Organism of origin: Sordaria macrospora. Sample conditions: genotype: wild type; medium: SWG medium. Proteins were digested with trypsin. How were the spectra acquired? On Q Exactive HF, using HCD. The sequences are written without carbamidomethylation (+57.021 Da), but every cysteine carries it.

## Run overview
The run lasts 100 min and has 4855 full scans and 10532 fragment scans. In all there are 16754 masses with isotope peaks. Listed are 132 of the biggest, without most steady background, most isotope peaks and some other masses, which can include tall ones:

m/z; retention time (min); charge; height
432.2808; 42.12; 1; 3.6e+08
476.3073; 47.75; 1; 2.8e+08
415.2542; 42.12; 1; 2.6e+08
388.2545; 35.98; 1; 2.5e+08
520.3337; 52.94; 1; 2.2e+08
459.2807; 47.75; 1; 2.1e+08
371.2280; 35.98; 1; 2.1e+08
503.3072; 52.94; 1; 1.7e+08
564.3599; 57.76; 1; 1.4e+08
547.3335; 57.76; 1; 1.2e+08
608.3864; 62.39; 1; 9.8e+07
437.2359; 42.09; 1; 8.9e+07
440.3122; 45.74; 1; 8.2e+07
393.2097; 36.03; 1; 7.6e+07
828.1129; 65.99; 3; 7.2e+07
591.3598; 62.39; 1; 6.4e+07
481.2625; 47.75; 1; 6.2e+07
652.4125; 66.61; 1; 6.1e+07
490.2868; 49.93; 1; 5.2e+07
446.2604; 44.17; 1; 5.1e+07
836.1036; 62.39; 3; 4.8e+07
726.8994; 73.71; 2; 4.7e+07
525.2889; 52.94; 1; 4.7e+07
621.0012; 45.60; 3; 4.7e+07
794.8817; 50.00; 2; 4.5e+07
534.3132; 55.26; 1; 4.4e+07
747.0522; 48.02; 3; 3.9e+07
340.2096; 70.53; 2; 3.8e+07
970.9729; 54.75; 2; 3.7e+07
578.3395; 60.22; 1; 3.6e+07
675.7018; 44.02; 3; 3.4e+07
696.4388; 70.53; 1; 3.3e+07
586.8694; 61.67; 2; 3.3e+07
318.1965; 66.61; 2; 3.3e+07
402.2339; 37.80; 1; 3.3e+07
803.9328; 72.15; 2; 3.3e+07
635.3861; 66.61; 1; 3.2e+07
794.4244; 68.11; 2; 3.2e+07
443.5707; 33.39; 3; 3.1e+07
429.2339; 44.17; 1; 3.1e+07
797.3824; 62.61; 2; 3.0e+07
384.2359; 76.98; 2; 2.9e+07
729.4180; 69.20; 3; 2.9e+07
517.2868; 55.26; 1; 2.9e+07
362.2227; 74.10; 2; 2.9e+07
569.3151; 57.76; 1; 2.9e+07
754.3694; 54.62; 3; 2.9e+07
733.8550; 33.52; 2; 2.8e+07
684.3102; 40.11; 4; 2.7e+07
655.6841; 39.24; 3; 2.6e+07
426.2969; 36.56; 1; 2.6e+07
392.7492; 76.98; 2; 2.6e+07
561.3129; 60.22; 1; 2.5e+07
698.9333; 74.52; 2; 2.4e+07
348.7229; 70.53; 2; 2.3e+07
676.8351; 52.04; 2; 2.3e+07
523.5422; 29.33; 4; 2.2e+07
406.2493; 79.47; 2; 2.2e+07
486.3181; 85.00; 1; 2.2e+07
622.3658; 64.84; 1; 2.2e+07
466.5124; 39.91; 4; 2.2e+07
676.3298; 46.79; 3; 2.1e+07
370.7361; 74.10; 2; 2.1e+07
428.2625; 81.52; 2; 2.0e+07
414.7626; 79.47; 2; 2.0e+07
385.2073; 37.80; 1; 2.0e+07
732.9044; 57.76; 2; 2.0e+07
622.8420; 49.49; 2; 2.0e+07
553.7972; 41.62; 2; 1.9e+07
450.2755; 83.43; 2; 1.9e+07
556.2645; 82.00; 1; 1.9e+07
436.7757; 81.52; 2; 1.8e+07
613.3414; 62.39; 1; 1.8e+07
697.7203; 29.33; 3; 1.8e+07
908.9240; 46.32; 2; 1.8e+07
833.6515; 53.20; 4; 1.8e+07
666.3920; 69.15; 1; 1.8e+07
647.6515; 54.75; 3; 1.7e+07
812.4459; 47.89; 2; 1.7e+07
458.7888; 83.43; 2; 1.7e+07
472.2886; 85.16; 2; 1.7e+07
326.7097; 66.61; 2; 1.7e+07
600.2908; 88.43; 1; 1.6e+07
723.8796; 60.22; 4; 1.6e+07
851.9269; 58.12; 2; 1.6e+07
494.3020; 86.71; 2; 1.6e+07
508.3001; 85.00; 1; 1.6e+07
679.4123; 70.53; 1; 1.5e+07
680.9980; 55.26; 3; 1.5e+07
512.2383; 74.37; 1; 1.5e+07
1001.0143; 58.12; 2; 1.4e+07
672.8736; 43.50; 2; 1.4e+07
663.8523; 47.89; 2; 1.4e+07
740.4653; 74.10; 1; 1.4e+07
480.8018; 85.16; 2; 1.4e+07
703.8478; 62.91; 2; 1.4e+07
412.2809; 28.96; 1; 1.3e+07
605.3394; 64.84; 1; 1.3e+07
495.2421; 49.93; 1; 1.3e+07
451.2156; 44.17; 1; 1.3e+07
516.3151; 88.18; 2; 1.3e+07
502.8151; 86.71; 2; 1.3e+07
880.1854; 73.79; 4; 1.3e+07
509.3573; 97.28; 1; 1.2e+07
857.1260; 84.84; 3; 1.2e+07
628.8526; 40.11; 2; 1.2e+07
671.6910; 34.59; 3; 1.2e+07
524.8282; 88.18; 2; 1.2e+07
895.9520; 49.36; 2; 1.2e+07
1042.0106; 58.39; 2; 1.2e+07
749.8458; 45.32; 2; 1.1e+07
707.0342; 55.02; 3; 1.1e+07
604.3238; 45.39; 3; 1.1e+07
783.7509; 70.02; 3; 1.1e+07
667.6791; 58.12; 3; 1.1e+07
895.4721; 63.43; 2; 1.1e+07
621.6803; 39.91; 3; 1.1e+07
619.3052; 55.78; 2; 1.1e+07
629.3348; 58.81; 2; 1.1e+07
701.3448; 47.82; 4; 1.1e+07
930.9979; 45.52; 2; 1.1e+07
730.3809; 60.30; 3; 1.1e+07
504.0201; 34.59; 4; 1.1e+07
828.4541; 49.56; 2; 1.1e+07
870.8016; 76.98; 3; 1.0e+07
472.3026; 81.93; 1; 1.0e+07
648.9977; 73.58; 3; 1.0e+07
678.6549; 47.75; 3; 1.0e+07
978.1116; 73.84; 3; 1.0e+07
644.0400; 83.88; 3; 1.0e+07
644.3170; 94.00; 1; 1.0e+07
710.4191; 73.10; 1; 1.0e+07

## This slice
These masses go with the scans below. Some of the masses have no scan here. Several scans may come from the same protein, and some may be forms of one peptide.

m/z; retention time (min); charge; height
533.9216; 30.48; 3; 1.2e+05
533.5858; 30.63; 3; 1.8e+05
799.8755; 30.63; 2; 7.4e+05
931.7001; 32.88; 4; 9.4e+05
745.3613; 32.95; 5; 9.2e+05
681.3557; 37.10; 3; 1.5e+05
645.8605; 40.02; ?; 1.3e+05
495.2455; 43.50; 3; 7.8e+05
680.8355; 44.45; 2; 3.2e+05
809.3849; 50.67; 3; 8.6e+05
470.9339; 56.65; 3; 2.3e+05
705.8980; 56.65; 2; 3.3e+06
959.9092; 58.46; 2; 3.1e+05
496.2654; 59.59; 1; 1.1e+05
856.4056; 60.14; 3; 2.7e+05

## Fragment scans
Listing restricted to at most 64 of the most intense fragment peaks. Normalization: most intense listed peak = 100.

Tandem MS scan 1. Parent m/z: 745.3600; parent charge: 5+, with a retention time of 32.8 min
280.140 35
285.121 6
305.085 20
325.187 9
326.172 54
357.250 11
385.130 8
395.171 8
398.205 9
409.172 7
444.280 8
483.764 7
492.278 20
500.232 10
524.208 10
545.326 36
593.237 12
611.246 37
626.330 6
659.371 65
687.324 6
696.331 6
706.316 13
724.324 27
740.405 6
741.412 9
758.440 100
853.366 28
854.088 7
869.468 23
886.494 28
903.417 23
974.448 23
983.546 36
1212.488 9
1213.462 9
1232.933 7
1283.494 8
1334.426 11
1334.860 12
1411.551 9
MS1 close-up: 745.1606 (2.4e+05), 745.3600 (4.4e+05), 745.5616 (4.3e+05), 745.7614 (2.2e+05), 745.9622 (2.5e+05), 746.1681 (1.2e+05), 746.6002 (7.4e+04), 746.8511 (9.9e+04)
Likeliest peptide: AHADESIEEDDAQKDKLTDQPLDSSPQVNTSLPK with an M+1 precursor [fair]; AHADESIEEDDAQKDKLTDQ[+0.9840]PLDSSPQVNTSLPK [speculative]
Source protein: 3-isopropylmalate dehydratase (SMACR_01760, A0A8S8ZY95)
Marked peaks (best match):
280.140 35 b_3
285.121 6 unknown
305.085 20 unknown
325.187 9 internal PQV
326.172 54 internal PLD
357.250 11 y_3
385.130 8 unknown
395.171 8 b_4
398.205 9 unknown
409.172 7 unknown
444.280 8 y_4
483.764 7 y_9-NH3++
492.278 20 y_9++
500.232 10 internal PLDSS
524.208 10 b_5
545.326 36 y_5
593.237 12 b_6-H2O
611.246 37 b_6
626.330 6 unknown
659.371 65 y_6
687.324 6 unknown
696.331 6 a_7
706.316 13 b_7-H2O
724.324 27 b_7
740.405 6 unknown
741.412 9 y_7-NH3
758.440 100 y_7
853.366 28 b_8
854.088 7 unknown
869.468 23 y_8-NH3
886.494 28 y_8
903.417 23 unknown
974.448 23 unknown
983.546 36 y_9
1212.488 9 unknown
1213.462 9 unknown
1232.933 7 unknown
1283.494 8 b_12
1334.426 11 unknown
1334.860 12 unknown
1411.551 9 b_13

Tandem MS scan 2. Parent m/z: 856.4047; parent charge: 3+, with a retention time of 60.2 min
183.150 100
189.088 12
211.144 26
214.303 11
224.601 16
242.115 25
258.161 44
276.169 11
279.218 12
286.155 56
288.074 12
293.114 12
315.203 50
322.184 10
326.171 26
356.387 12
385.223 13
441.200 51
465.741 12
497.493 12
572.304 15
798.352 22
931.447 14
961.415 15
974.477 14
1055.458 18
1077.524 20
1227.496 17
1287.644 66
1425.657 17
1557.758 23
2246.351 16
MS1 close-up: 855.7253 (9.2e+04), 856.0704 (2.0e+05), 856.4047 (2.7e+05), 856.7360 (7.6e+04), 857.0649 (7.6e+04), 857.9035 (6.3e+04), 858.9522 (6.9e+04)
Likeliest peptide: STPLDDVEEYEPLFKDDEQPAK with an M+2 precursor [tentative]
Source protein: Altered inheritance of mitochondria protein 21 (SMACR_03393, A0A8S8ZTY2), if the peptide is right
Marked peaks:
183.150 100 unknown
189.088 12 b_2
211.144 26 unknown
214.303 11 unknown
224.601 16 unknown
242.115 25 unknown
258.161 44 unknown
276.169 11 unknown
279.218 12 unknown
286.155 56 unknown
288.074 12 unknown
293.114 12 unknown
315.203 50 y_3
322.184 10 unknown
326.171 26 internal PLD
356.387 12 unknown
385.223 13 unknown
441.200 51 internal PLDD
465.741 12 unknown
497.493 12 unknown
572.304 15 y_5
798.352 22 unknown
931.447 14 unknown
961.415 15 unknown
974.477 14 unknown
1055.458 18 unknown
1077.524 20 y_9
1227.496 17 unknown
1287.644 66 y_11
1425.657 17 unknown
1557.758 23 unknown
2246.351 16 unknown

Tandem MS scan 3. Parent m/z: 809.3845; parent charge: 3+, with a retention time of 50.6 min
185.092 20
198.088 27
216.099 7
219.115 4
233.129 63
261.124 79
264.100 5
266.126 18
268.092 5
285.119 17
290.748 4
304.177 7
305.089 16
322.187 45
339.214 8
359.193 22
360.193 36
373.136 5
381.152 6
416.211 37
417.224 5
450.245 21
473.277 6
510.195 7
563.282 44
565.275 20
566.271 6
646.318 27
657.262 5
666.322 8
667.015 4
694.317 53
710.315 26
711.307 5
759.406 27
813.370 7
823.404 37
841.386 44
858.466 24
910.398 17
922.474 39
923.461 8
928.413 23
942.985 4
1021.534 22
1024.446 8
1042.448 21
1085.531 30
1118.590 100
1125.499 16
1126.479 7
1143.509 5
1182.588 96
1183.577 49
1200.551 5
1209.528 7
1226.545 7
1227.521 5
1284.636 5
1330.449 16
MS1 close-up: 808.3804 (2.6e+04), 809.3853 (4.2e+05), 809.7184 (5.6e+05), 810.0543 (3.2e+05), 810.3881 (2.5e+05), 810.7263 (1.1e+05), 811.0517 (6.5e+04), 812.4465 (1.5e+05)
Likeliest peptide: ALHQDEFSNTTPYVIM[+15.9949]FGPDK [firm]
Source protein: Calcium-binding protein cnx1 (SMACR_04852, A0A8S8ZU24)
Marked peaks:
185.092 20 unknown
198.088 27 internal NT-H2O
216.099 7 internal NT
219.115 4 unknown
233.129 63 internal PY-CO
261.124 79 internal PY
264.100 5 unknown
266.126 18 internal HQ
268.092 5 unknown
285.119 17 unknown
290.748 4 unknown
304.177 7 b_3-H2O
305.089 16 unknown
322.187 45 b_3
339.214 8 unknown
359.193 22 y_3
360.193 36 internal PYV
373.136 5 internal QDE
381.152 6 internal HQD
416.211 37 y_4
417.224 5 unknown
450.245 21 b_4
473.277 6 internal PYVI
510.195 7 internal HQDE
563.282 44 y_5
565.275 20 b_5
566.271 6 unknown
646.318 27 y_6-CH4SO
657.262 5 unknown
666.322 8 a_6
667.015 4 unknown
694.317 53 b_6
710.315 26 y_6
711.307 5 unknown
759.406 27 y_7-CH4SO
813.370 7 unknown
823.404 37 y_7
841.386 44 b_7
858.466 24 unknown
910.398 17 b_8-H2O
922.474 39 y_8
923.461 8 unknown
928.413 23 b_8
942.985 4 unknown
1021.534 22 y_9-CH4SO
1024.446 8 b_9-H2O
1042.448 21 b_9
1085.531 30 y_9
1118.590 100 y_10-CH4SO
1125.499 16 b_10-H2O
1126.479 7 b_10-NH3
1143.509 5 b_10
1182.588 96 y_10
1183.577 49 unknown
1200.551 5 unknown
1209.528 7 unknown
1226.545 7 b_11-H2O
1227.521 5 b_11-NH3
1284.636 5 unknown
1330.449 16 unknown

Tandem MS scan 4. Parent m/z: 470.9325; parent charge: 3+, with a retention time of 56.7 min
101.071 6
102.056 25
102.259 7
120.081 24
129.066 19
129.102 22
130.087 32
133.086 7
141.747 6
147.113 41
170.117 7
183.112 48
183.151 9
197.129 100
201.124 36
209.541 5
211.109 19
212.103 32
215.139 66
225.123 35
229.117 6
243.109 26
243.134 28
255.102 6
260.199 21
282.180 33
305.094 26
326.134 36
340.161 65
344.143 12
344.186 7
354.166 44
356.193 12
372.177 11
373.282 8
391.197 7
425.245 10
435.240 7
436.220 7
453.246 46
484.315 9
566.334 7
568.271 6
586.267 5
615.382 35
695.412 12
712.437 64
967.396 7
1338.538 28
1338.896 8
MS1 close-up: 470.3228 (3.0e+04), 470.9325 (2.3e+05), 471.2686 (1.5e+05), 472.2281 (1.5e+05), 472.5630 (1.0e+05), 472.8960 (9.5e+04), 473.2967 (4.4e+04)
Likeliest peptide: EIEVDLPNQLIK [firm]
Source protein: 3-isopropylmalate dehydratase (SMACR_01760, A0A8S8ZY95)
Marked peaks:
101.071 6 imm(Q)
102.056 25 a_1
102.259 7 unknown
120.081 24 unknown
129.066 19 unknown
129.102 22 y_1-H2O
130.087 32 y_1-NH3
133.086 7 unknown
141.747 6 unknown
147.113 41 y_1
170.117 7 unknown
183.112 48 unknown
183.151 9 unknown
197.129 100 unknown
201.124 36 unknown
209.541 5 unknown
211.109 19 unknown
212.103 32 unknown
215.139 66 a_2
225.123 35 b_2-H2O
229.117 6 unknown
243.109 26 unknown
243.134 28 b_2
255.102 6 unknown
260.199 21 y_2
282.180 33 unknown
305.094 26 unknown
326.134 36 internal EVD-H2O
340.161 65 internal PNQ
344.143 12 internal EVD
344.186 7 a_3
354.166 44 b_3-H2O
356.193 12 internal NQL
372.177 11 b_3
373.282 8 y_3
391.197 7 unknown
425.245 10 unknown
435.240 7 unknown
436.220 7 unknown
453.246 46 internal LPNQ
484.315 9 y_4-NH3
566.334 7 internal PNQLI
568.271 6 unknown
586.267 5 b_5
615.382 35 y_5
695.412 12 y_6-NH3
712.437 64 y_6
967.396 7 unknown
1338.538 28 unknown
1338.896 8 unknown

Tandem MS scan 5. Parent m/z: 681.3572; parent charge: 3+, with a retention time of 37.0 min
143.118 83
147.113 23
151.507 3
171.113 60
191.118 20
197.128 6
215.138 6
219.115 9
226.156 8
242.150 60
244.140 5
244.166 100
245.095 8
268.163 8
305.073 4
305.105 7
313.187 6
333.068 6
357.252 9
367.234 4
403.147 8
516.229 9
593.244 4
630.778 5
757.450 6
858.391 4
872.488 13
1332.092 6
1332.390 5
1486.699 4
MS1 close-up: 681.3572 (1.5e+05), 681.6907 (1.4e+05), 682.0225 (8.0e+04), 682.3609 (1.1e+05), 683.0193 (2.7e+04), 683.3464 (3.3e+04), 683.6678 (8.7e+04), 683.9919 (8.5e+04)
Likeliest peptide: GIAAPM[+15.9949]EKENIDTDAIIPK [good]
Source protein: 3-isopropylmalate dehydratase (SMACR_01760, A0A8S8ZY95)
Marked peaks:
143.118 83 a_2
147.113 23 y_1
151.507 3 unknown
171.113 60 b_2
191.118 20 unknown
197.128 6 unknown
215.138 6 unknown
219.115 9 unknown
226.156 8 y_2-H2O
242.150 60 b_3
244.140 5 unknown
244.166 100 y_2
245.095 8 internal PM[+15.9949]
268.163 8 unknown
305.073 4 unknown
305.105 7 unknown
313.187 6 b_4
333.068 6 unknown
357.252 9 y_3
367.234 4 unknown
403.147 8 internal DTDA
516.229 9 unknown
593.244 4 unknown
630.778 5 unknown
757.450 6 y_7
858.391 4 unknown
872.488 13 unknown
1332.092 6 unknown
1332.390 5 unknown
1486.699 4 unknown

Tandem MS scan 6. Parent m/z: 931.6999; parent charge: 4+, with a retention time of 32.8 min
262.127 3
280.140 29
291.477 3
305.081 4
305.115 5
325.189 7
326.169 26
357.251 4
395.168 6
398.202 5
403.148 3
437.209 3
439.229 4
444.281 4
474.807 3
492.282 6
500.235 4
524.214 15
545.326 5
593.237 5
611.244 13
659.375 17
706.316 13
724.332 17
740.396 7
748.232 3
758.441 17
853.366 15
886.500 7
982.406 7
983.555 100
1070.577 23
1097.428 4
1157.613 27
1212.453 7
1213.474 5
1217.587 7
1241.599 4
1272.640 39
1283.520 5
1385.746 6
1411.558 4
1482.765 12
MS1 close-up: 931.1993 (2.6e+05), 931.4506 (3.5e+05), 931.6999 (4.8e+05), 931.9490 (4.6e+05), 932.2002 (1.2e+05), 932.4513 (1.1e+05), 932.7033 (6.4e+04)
Likeliest peptide: AHADESIEEDDAQKDKLTDQPLDSSPQVNTSLPK with an M+2 precursor [good]
Source protein: 3-isopropylmalate dehydratase (SMACR_01760, A0A8S8ZY95)
Marked peaks:
262.127 3 b_3-H2O
280.140 29 b_3
291.477 3 unknown
305.081 4 unknown
305.115 5 unknown
325.189 7 internal PQV
326.169 26 internal PLD
357.251 4 y_3
395.168 6 b_4
398.202 5 unknown
403.148 3 internal ADES
437.209 3 unknown
439.229 4 internal PQVN
444.281 4 y_4
474.807 3 unknown
492.282 6 y_9++
500.235 4 internal PLDSS
524.214 15 b_5
545.326 5 y_5
593.237 5 b_6-H2O
611.244 13 b_6
659.375 17 y_6
706.316 13 b_7-H2O
724.332 17 b_7
740.396 7 unknown
748.232 3 unknown
758.441 17 y_7
853.366 15 b_8
886.500 7 y_8
982.406 7 b_9
983.555 100 y_9
1070.577 23 y_10
1097.428 4 b_10
1157.613 27 y_11
1212.453 7 b_11
1213.474 5 unknown
1217.587 7 y_33+++
1241.599 4 unknown
1272.640 39 y_12
1283.520 5 b_12
1385.746 6 y_13
1411.558 4 b_13
1482.765 12 y_14

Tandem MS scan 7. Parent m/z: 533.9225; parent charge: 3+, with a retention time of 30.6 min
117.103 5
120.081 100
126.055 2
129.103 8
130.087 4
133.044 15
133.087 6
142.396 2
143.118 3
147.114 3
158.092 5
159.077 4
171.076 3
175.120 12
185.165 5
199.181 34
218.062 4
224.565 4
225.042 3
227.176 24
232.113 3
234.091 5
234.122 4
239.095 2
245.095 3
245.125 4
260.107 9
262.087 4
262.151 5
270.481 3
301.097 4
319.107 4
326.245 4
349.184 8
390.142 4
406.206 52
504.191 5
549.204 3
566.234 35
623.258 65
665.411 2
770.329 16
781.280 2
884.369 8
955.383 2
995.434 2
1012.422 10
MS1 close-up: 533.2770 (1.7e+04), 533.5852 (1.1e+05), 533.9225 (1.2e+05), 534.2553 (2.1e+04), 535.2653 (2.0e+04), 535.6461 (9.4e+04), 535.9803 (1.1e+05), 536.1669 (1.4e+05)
Likeliest peptide: IIVCTGANFGCGSSR with an M+1 precursor [firm]
Source protein: 3-isopropylmalate dehydratase (SMACR_01760, A0A8S8ZY95)
Marked peaks:
117.103 5 unknown
120.081 100 imm(F)
126.055 2 unknown
129.103 8 unknown
130.087 4 unknown
133.044 15 imm(C(cam))
133.087 6 unknown
142.396 2 unknown
143.118 3 unknown
147.114 3 unknown
158.092 5 y_1-NH3
159.077 4 internal TG
171.076 3 unknown
175.120 12 y_1
185.165 5 unknown
199.181 34 a_2
218.062 4 unknown
224.565 4 unknown
225.042 3 unknown
227.176 24 b_2
232.113 3 internal VC-CO
234.091 5 internal CT-CO
234.122 4 unknown
239.095 2 unknown
245.095 3 unknown
245.125 4 y_2-NH3
260.107 9 internal VC
262.087 4 internal CT
262.151 5 y_2
270.481 3 unknown
301.097 4 internal CTG-H2O
319.107 4 internal CTG
326.245 4 b_3
349.184 8 y_3
390.142 4 internal CTGA
406.206 52 y_4
504.191 5 unknown
549.204 3 y_5-NH3
566.234 35 y_5
623.258 65 y_6
665.411 2 unknown
770.329 16 y_7
781.280 2 unknown
884.369 8 y_8
955.383 2 unknown
995.434 2 unknown
1012.422 10 y_10

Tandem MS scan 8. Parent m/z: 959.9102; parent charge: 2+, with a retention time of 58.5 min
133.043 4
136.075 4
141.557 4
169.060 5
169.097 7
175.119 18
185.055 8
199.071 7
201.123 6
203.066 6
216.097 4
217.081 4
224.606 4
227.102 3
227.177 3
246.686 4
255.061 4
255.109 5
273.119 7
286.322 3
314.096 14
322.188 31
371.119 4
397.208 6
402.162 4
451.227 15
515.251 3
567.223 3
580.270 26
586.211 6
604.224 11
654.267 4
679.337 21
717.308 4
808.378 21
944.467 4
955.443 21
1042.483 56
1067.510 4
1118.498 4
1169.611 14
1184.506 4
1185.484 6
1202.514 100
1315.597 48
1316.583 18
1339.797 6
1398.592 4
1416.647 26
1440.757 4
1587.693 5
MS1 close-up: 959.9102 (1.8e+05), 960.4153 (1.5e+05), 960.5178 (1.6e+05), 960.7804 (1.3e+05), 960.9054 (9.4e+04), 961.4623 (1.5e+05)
Likeliest peptide: DSEGNTLCSFEVEEFR [firm]
Source protein: 3-isopropylmalate dehydratase (SMACR_01760, A0A8S8ZY95)
Marked peaks:
133.043 4 imm(C(cam))
136.075 4 unknown
141.557 4 unknown
169.060 5 unknown
169.097 7 unknown
175.119 18 y_1
185.055 8 b_2-H2O
199.071 7 internal SE-H2O
201.123 6 unknown
203.066 6 b_2
216.097 4 internal NT
217.081 4 internal SE
224.606 4 unknown
227.102 3 unknown
227.177 3 unknown
246.686 4 unknown
255.061 4 unknown
255.109 5 internal GNT-H2O
273.119 7 internal GNT
286.322 3 unknown
314.096 14 b_3-H2O
322.188 31 y_2
371.119 4 b_4-H2O
397.208 6 unknown
402.162 4 internal EGNT
451.227 15 y_3
515.251 3 unknown
567.223 3 unknown
580.270 26 y_4
586.211 6 b_6-H2O
604.224 11 b_6
654.267 4 unknown
679.337 21 y_5
717.308 4 b_7
808.378 21 y_6
944.467 4 unknown
955.443 21 y_7
1042.483 56 y_8
1067.510 4 unknown
1118.498 4 unknown
1169.611 14 unknown
1184.506 4 y_9-H2O
1185.484 6 y_9-NH3
1202.514 100 y_9
1315.597 48 y_10
1316.583 18 unknown
1339.797 6 unknown
1398.592 4 unknown
1416.647 26 y_11
1440.757 4 unknown
1587.693 5 y_13

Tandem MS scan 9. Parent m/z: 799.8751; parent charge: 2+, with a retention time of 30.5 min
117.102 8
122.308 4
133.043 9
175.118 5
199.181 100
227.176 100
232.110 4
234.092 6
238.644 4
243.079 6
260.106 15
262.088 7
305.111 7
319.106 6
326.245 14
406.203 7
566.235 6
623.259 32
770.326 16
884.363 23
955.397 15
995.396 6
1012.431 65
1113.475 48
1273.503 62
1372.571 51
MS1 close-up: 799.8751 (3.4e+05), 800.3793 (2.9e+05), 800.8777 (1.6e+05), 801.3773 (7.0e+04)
Likeliest peptide: IIVCTGANFGCGSSR [firm]
Source protein: 3-isopropylmalate dehydratase (SMACR_01760, A0A8S8ZY95)
Marked peaks:
117.102 8 unknown
122.308 4 unknown
133.043 9 imm(C(cam))
175.118 5 y_1
199.181 100 a_2
227.176 100 b_2
232.110 4 internal VC-CO
234.092 6 internal CT-CO
238.644 4 unknown
243.079 6 unknown
260.106 15 internal VC
262.088 7 internal CT
305.111 7 unknown
319.106 6 internal CTG
326.245 14 b_3
406.203 7 y_4
566.235 6 y_5
623.259 32 y_6
770.326 16 y_7
884.363 23 y_8
955.397 15 y_9
995.396 6 y_10-NH3
1012.431 65 y_10
1113.475 48 y_11
1273.503 62 y_12
1372.571 51 y_13

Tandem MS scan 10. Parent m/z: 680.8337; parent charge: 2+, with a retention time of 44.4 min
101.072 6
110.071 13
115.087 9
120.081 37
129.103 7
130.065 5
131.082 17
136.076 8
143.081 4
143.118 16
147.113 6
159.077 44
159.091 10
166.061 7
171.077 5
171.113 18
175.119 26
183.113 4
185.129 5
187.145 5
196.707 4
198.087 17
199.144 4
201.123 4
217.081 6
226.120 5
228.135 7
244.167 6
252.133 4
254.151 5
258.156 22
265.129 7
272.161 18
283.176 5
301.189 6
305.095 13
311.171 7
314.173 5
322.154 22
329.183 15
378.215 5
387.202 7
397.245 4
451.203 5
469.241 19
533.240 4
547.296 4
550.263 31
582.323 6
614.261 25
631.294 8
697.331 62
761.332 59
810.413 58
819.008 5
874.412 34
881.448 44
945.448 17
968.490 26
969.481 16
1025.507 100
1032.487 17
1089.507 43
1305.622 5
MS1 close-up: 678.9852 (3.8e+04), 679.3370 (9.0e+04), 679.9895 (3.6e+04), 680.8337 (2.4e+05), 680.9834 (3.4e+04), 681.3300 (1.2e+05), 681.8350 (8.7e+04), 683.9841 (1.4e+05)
Likeliest peptide: TGLGSALFYEM[+15.9949]R [firm]
Source protein: 3-isopropylmalate dehydratase (SMACR_01760, A0A8S8ZY95)
Marked peaks:
101.072 6 unknown
110.071 13 unknown
115.087 9 unknown
120.081 37 imm(F)
129.103 7 unknown
130.065 5 unknown
131.082 17 a_2
136.076 8 imm(Y)
143.081 4 unknown
143.118 16 internal GL-CO
147.113 6 unknown
159.077 44 b_2
159.091 10 unknown
166.061 7 unknown
171.077 5 unknown
171.113 18 internal GL
175.119 26 y_1
183.113 4 unknown
185.129 5 internal AL
187.145 5 unknown
196.707 4 unknown
198.087 17 unknown
199.144 4 unknown
201.123 4 unknown
217.081 6 unknown
226.120 5 unknown
228.135 7 internal GLG
244.167 6 a_3
252.133 4 unknown
254.151 5 b_3-H2O
258.156 22 y_2-CH4SO
265.129 7 unknown
272.161 18 b_3
283.176 5 unknown
301.189 6 a_4
305.095 13 unknown
311.171 7 b_4-H2O
314.173 5 unknown
322.154 22 y_2
329.183 15 b_4
378.215 5 unknown
387.202 7 y_3-CH4SO
397.245 4 unknown
451.203 5 y_3
469.241 19 b_6-H2O
533.240 4 unknown
547.296 4 unknown
550.263 31 y_4-CH4SO
582.323 6 b_7-H2O
614.261 25 y_4
631.294 8 unknown
697.331 62 y_5-CH4SO
761.332 59 y_5
810.413 58 y_6-CH4SO
819.008 5 unknown
874.412 34 y_6
881.448 44 y_7-CH4SO
945.448 17 y_7
968.490 26 y_8-CH4SO
969.481 16 unknown
1025.507 100 y_9-CH4SO
1032.487 17 y_8
1089.507 43 y_9
1305.622 5 unknown

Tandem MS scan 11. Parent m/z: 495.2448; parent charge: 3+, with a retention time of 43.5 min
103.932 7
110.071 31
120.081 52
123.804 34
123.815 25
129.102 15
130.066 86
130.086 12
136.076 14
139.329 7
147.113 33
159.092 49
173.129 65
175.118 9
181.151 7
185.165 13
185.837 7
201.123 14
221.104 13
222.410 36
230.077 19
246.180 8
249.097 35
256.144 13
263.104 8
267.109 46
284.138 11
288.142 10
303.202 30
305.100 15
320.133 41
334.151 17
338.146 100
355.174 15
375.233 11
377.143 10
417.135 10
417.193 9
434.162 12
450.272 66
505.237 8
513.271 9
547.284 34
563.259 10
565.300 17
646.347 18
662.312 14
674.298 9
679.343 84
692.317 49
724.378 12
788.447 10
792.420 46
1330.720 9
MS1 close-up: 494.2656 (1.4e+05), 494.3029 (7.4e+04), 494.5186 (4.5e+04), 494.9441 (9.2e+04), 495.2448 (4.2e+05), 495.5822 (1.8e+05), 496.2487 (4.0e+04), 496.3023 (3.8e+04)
Likeliest peptide: EHAPWALNDFGVK [good]
Source protein: 3-isopropylmalate dehydratase (SMACR_01760, A0A8S8ZY95)
Marked peaks:
103.932 7 unknown
110.071 31 imm(H)
120.081 52 imm(F)
123.804 34 unknown
123.815 25 unknown
129.102 15 y_1-H2O
130.066 86 unknown
130.086 12 y_1-NH3
136.076 14 unknown
139.329 7 unknown
147.113 33 y_1
159.092 49 imm(W)
173.129 65 unknown
175.118 9 unknown
181.151 7 unknown
185.165 13 unknown
185.837 7 unknown
201.123 14 unknown
221.104 13 unknown
222.410 36 unknown
230.077 19 internal ND
246.180 8 y_2
249.097 35 b_2-H2O
256.144 13 internal PW-CO
263.104 8 internal DF
267.109 46 b_2
284.138 11 internal PW
288.142 10 unknown
303.202 30 y_3
305.100 15 unknown
320.133 41 b_3-H2O
334.151 17 unknown
338.146 100 b_3
355.174 15 internal APW
375.233 11 unknown
377.143 10 internal NDF
417.135 10 unknown
417.193 9 b_4-H2O
434.162 12 unknown
450.272 66 y_4
505.237 8 unknown
513.271 9 unknown
547.284 34 y_5-H2O
563.259 10 unknown
565.300 17 y_5
646.347 18 unknown
662.312 14 y_6-NH3
674.298 9 b_6-H2O
679.343 84 y_6
692.317 49 b_6
724.378 12 unknown
788.447 10 unknown
792.420 46 y_7
1330.720 9 unknown

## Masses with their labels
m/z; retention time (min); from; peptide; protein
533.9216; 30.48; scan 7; IIVCTGANFGCGSSR with an M+1 precursor; 3-isopropylmalate dehydratase (A0A8S8ZY95)
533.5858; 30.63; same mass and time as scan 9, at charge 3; IIVCTGANFGCGSSR; 3-isopropylmalate dehydratase (A0A8S8ZY95)
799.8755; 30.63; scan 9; IIVCTGANFGCGSSR; 3-isopropylmalate dehydratase (A0A8S8ZY95)
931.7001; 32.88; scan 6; AHADESIEEDDAQKDKLTDQPLDSSPQVNTSLPK with an M+2 precursor; 3-isopropylmalate dehydratase (A0A8S8ZY95)
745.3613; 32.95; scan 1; AHADESIEEDDAQKDKLTDQPLDSSPQVNTSLPK with an M+1 precursor (uncertain); 3-isopropylmalate dehydratase (A0A8S8ZY95)
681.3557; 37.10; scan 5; GIAAPM[+15.9949]EKENIDTDAIIPK; 3-isopropylmalate dehydratase (A0A8S8ZY95)
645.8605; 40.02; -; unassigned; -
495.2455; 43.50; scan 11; EHAPWALNDFGVK; 3-isopropylmalate dehydratase (A0A8S8ZY95)
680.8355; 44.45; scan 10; TGLGSALFYEM[+15.9949]R; 3-isopropylmalate dehydratase (A0A8S8ZY95)
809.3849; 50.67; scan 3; ALHQDEFSNTTPYVIM[+15.9949]FGPDK; Calcium-binding protein cnx1 (A0A8S8ZU24)
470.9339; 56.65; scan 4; EIEVDLPNQLIK; 3-isopropylmalate dehydratase (A0A8S8ZY95)
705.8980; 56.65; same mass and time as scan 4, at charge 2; EIEVDLPNQLIK; 3-isopropylmalate dehydratase (A0A8S8ZY95)
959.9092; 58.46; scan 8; DSEGNTLCSFEVEEFR; 3-isopropylmalate dehydratase (A0A8S8ZY95)
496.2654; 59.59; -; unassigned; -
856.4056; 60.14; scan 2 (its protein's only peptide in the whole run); STPLDDVEEYEPLFKDDEQPAK with an M+2 precursor (uncertain); Altered inheritance of mitochondria protein 21 (A0A8S8ZTY2), if the peptide is right (rests on one peptide)

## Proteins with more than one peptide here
- Scans 1, 4, 5, 6, 7, 8, 9, 10 and 11: 7 peptides of 3-isopropylmalate dehydratase (SMACR_01760, A0A8S8ZY95). These scans cover residues 507-540, 554-572, 581-592, 615-642 and 685-712 of its 784 residues.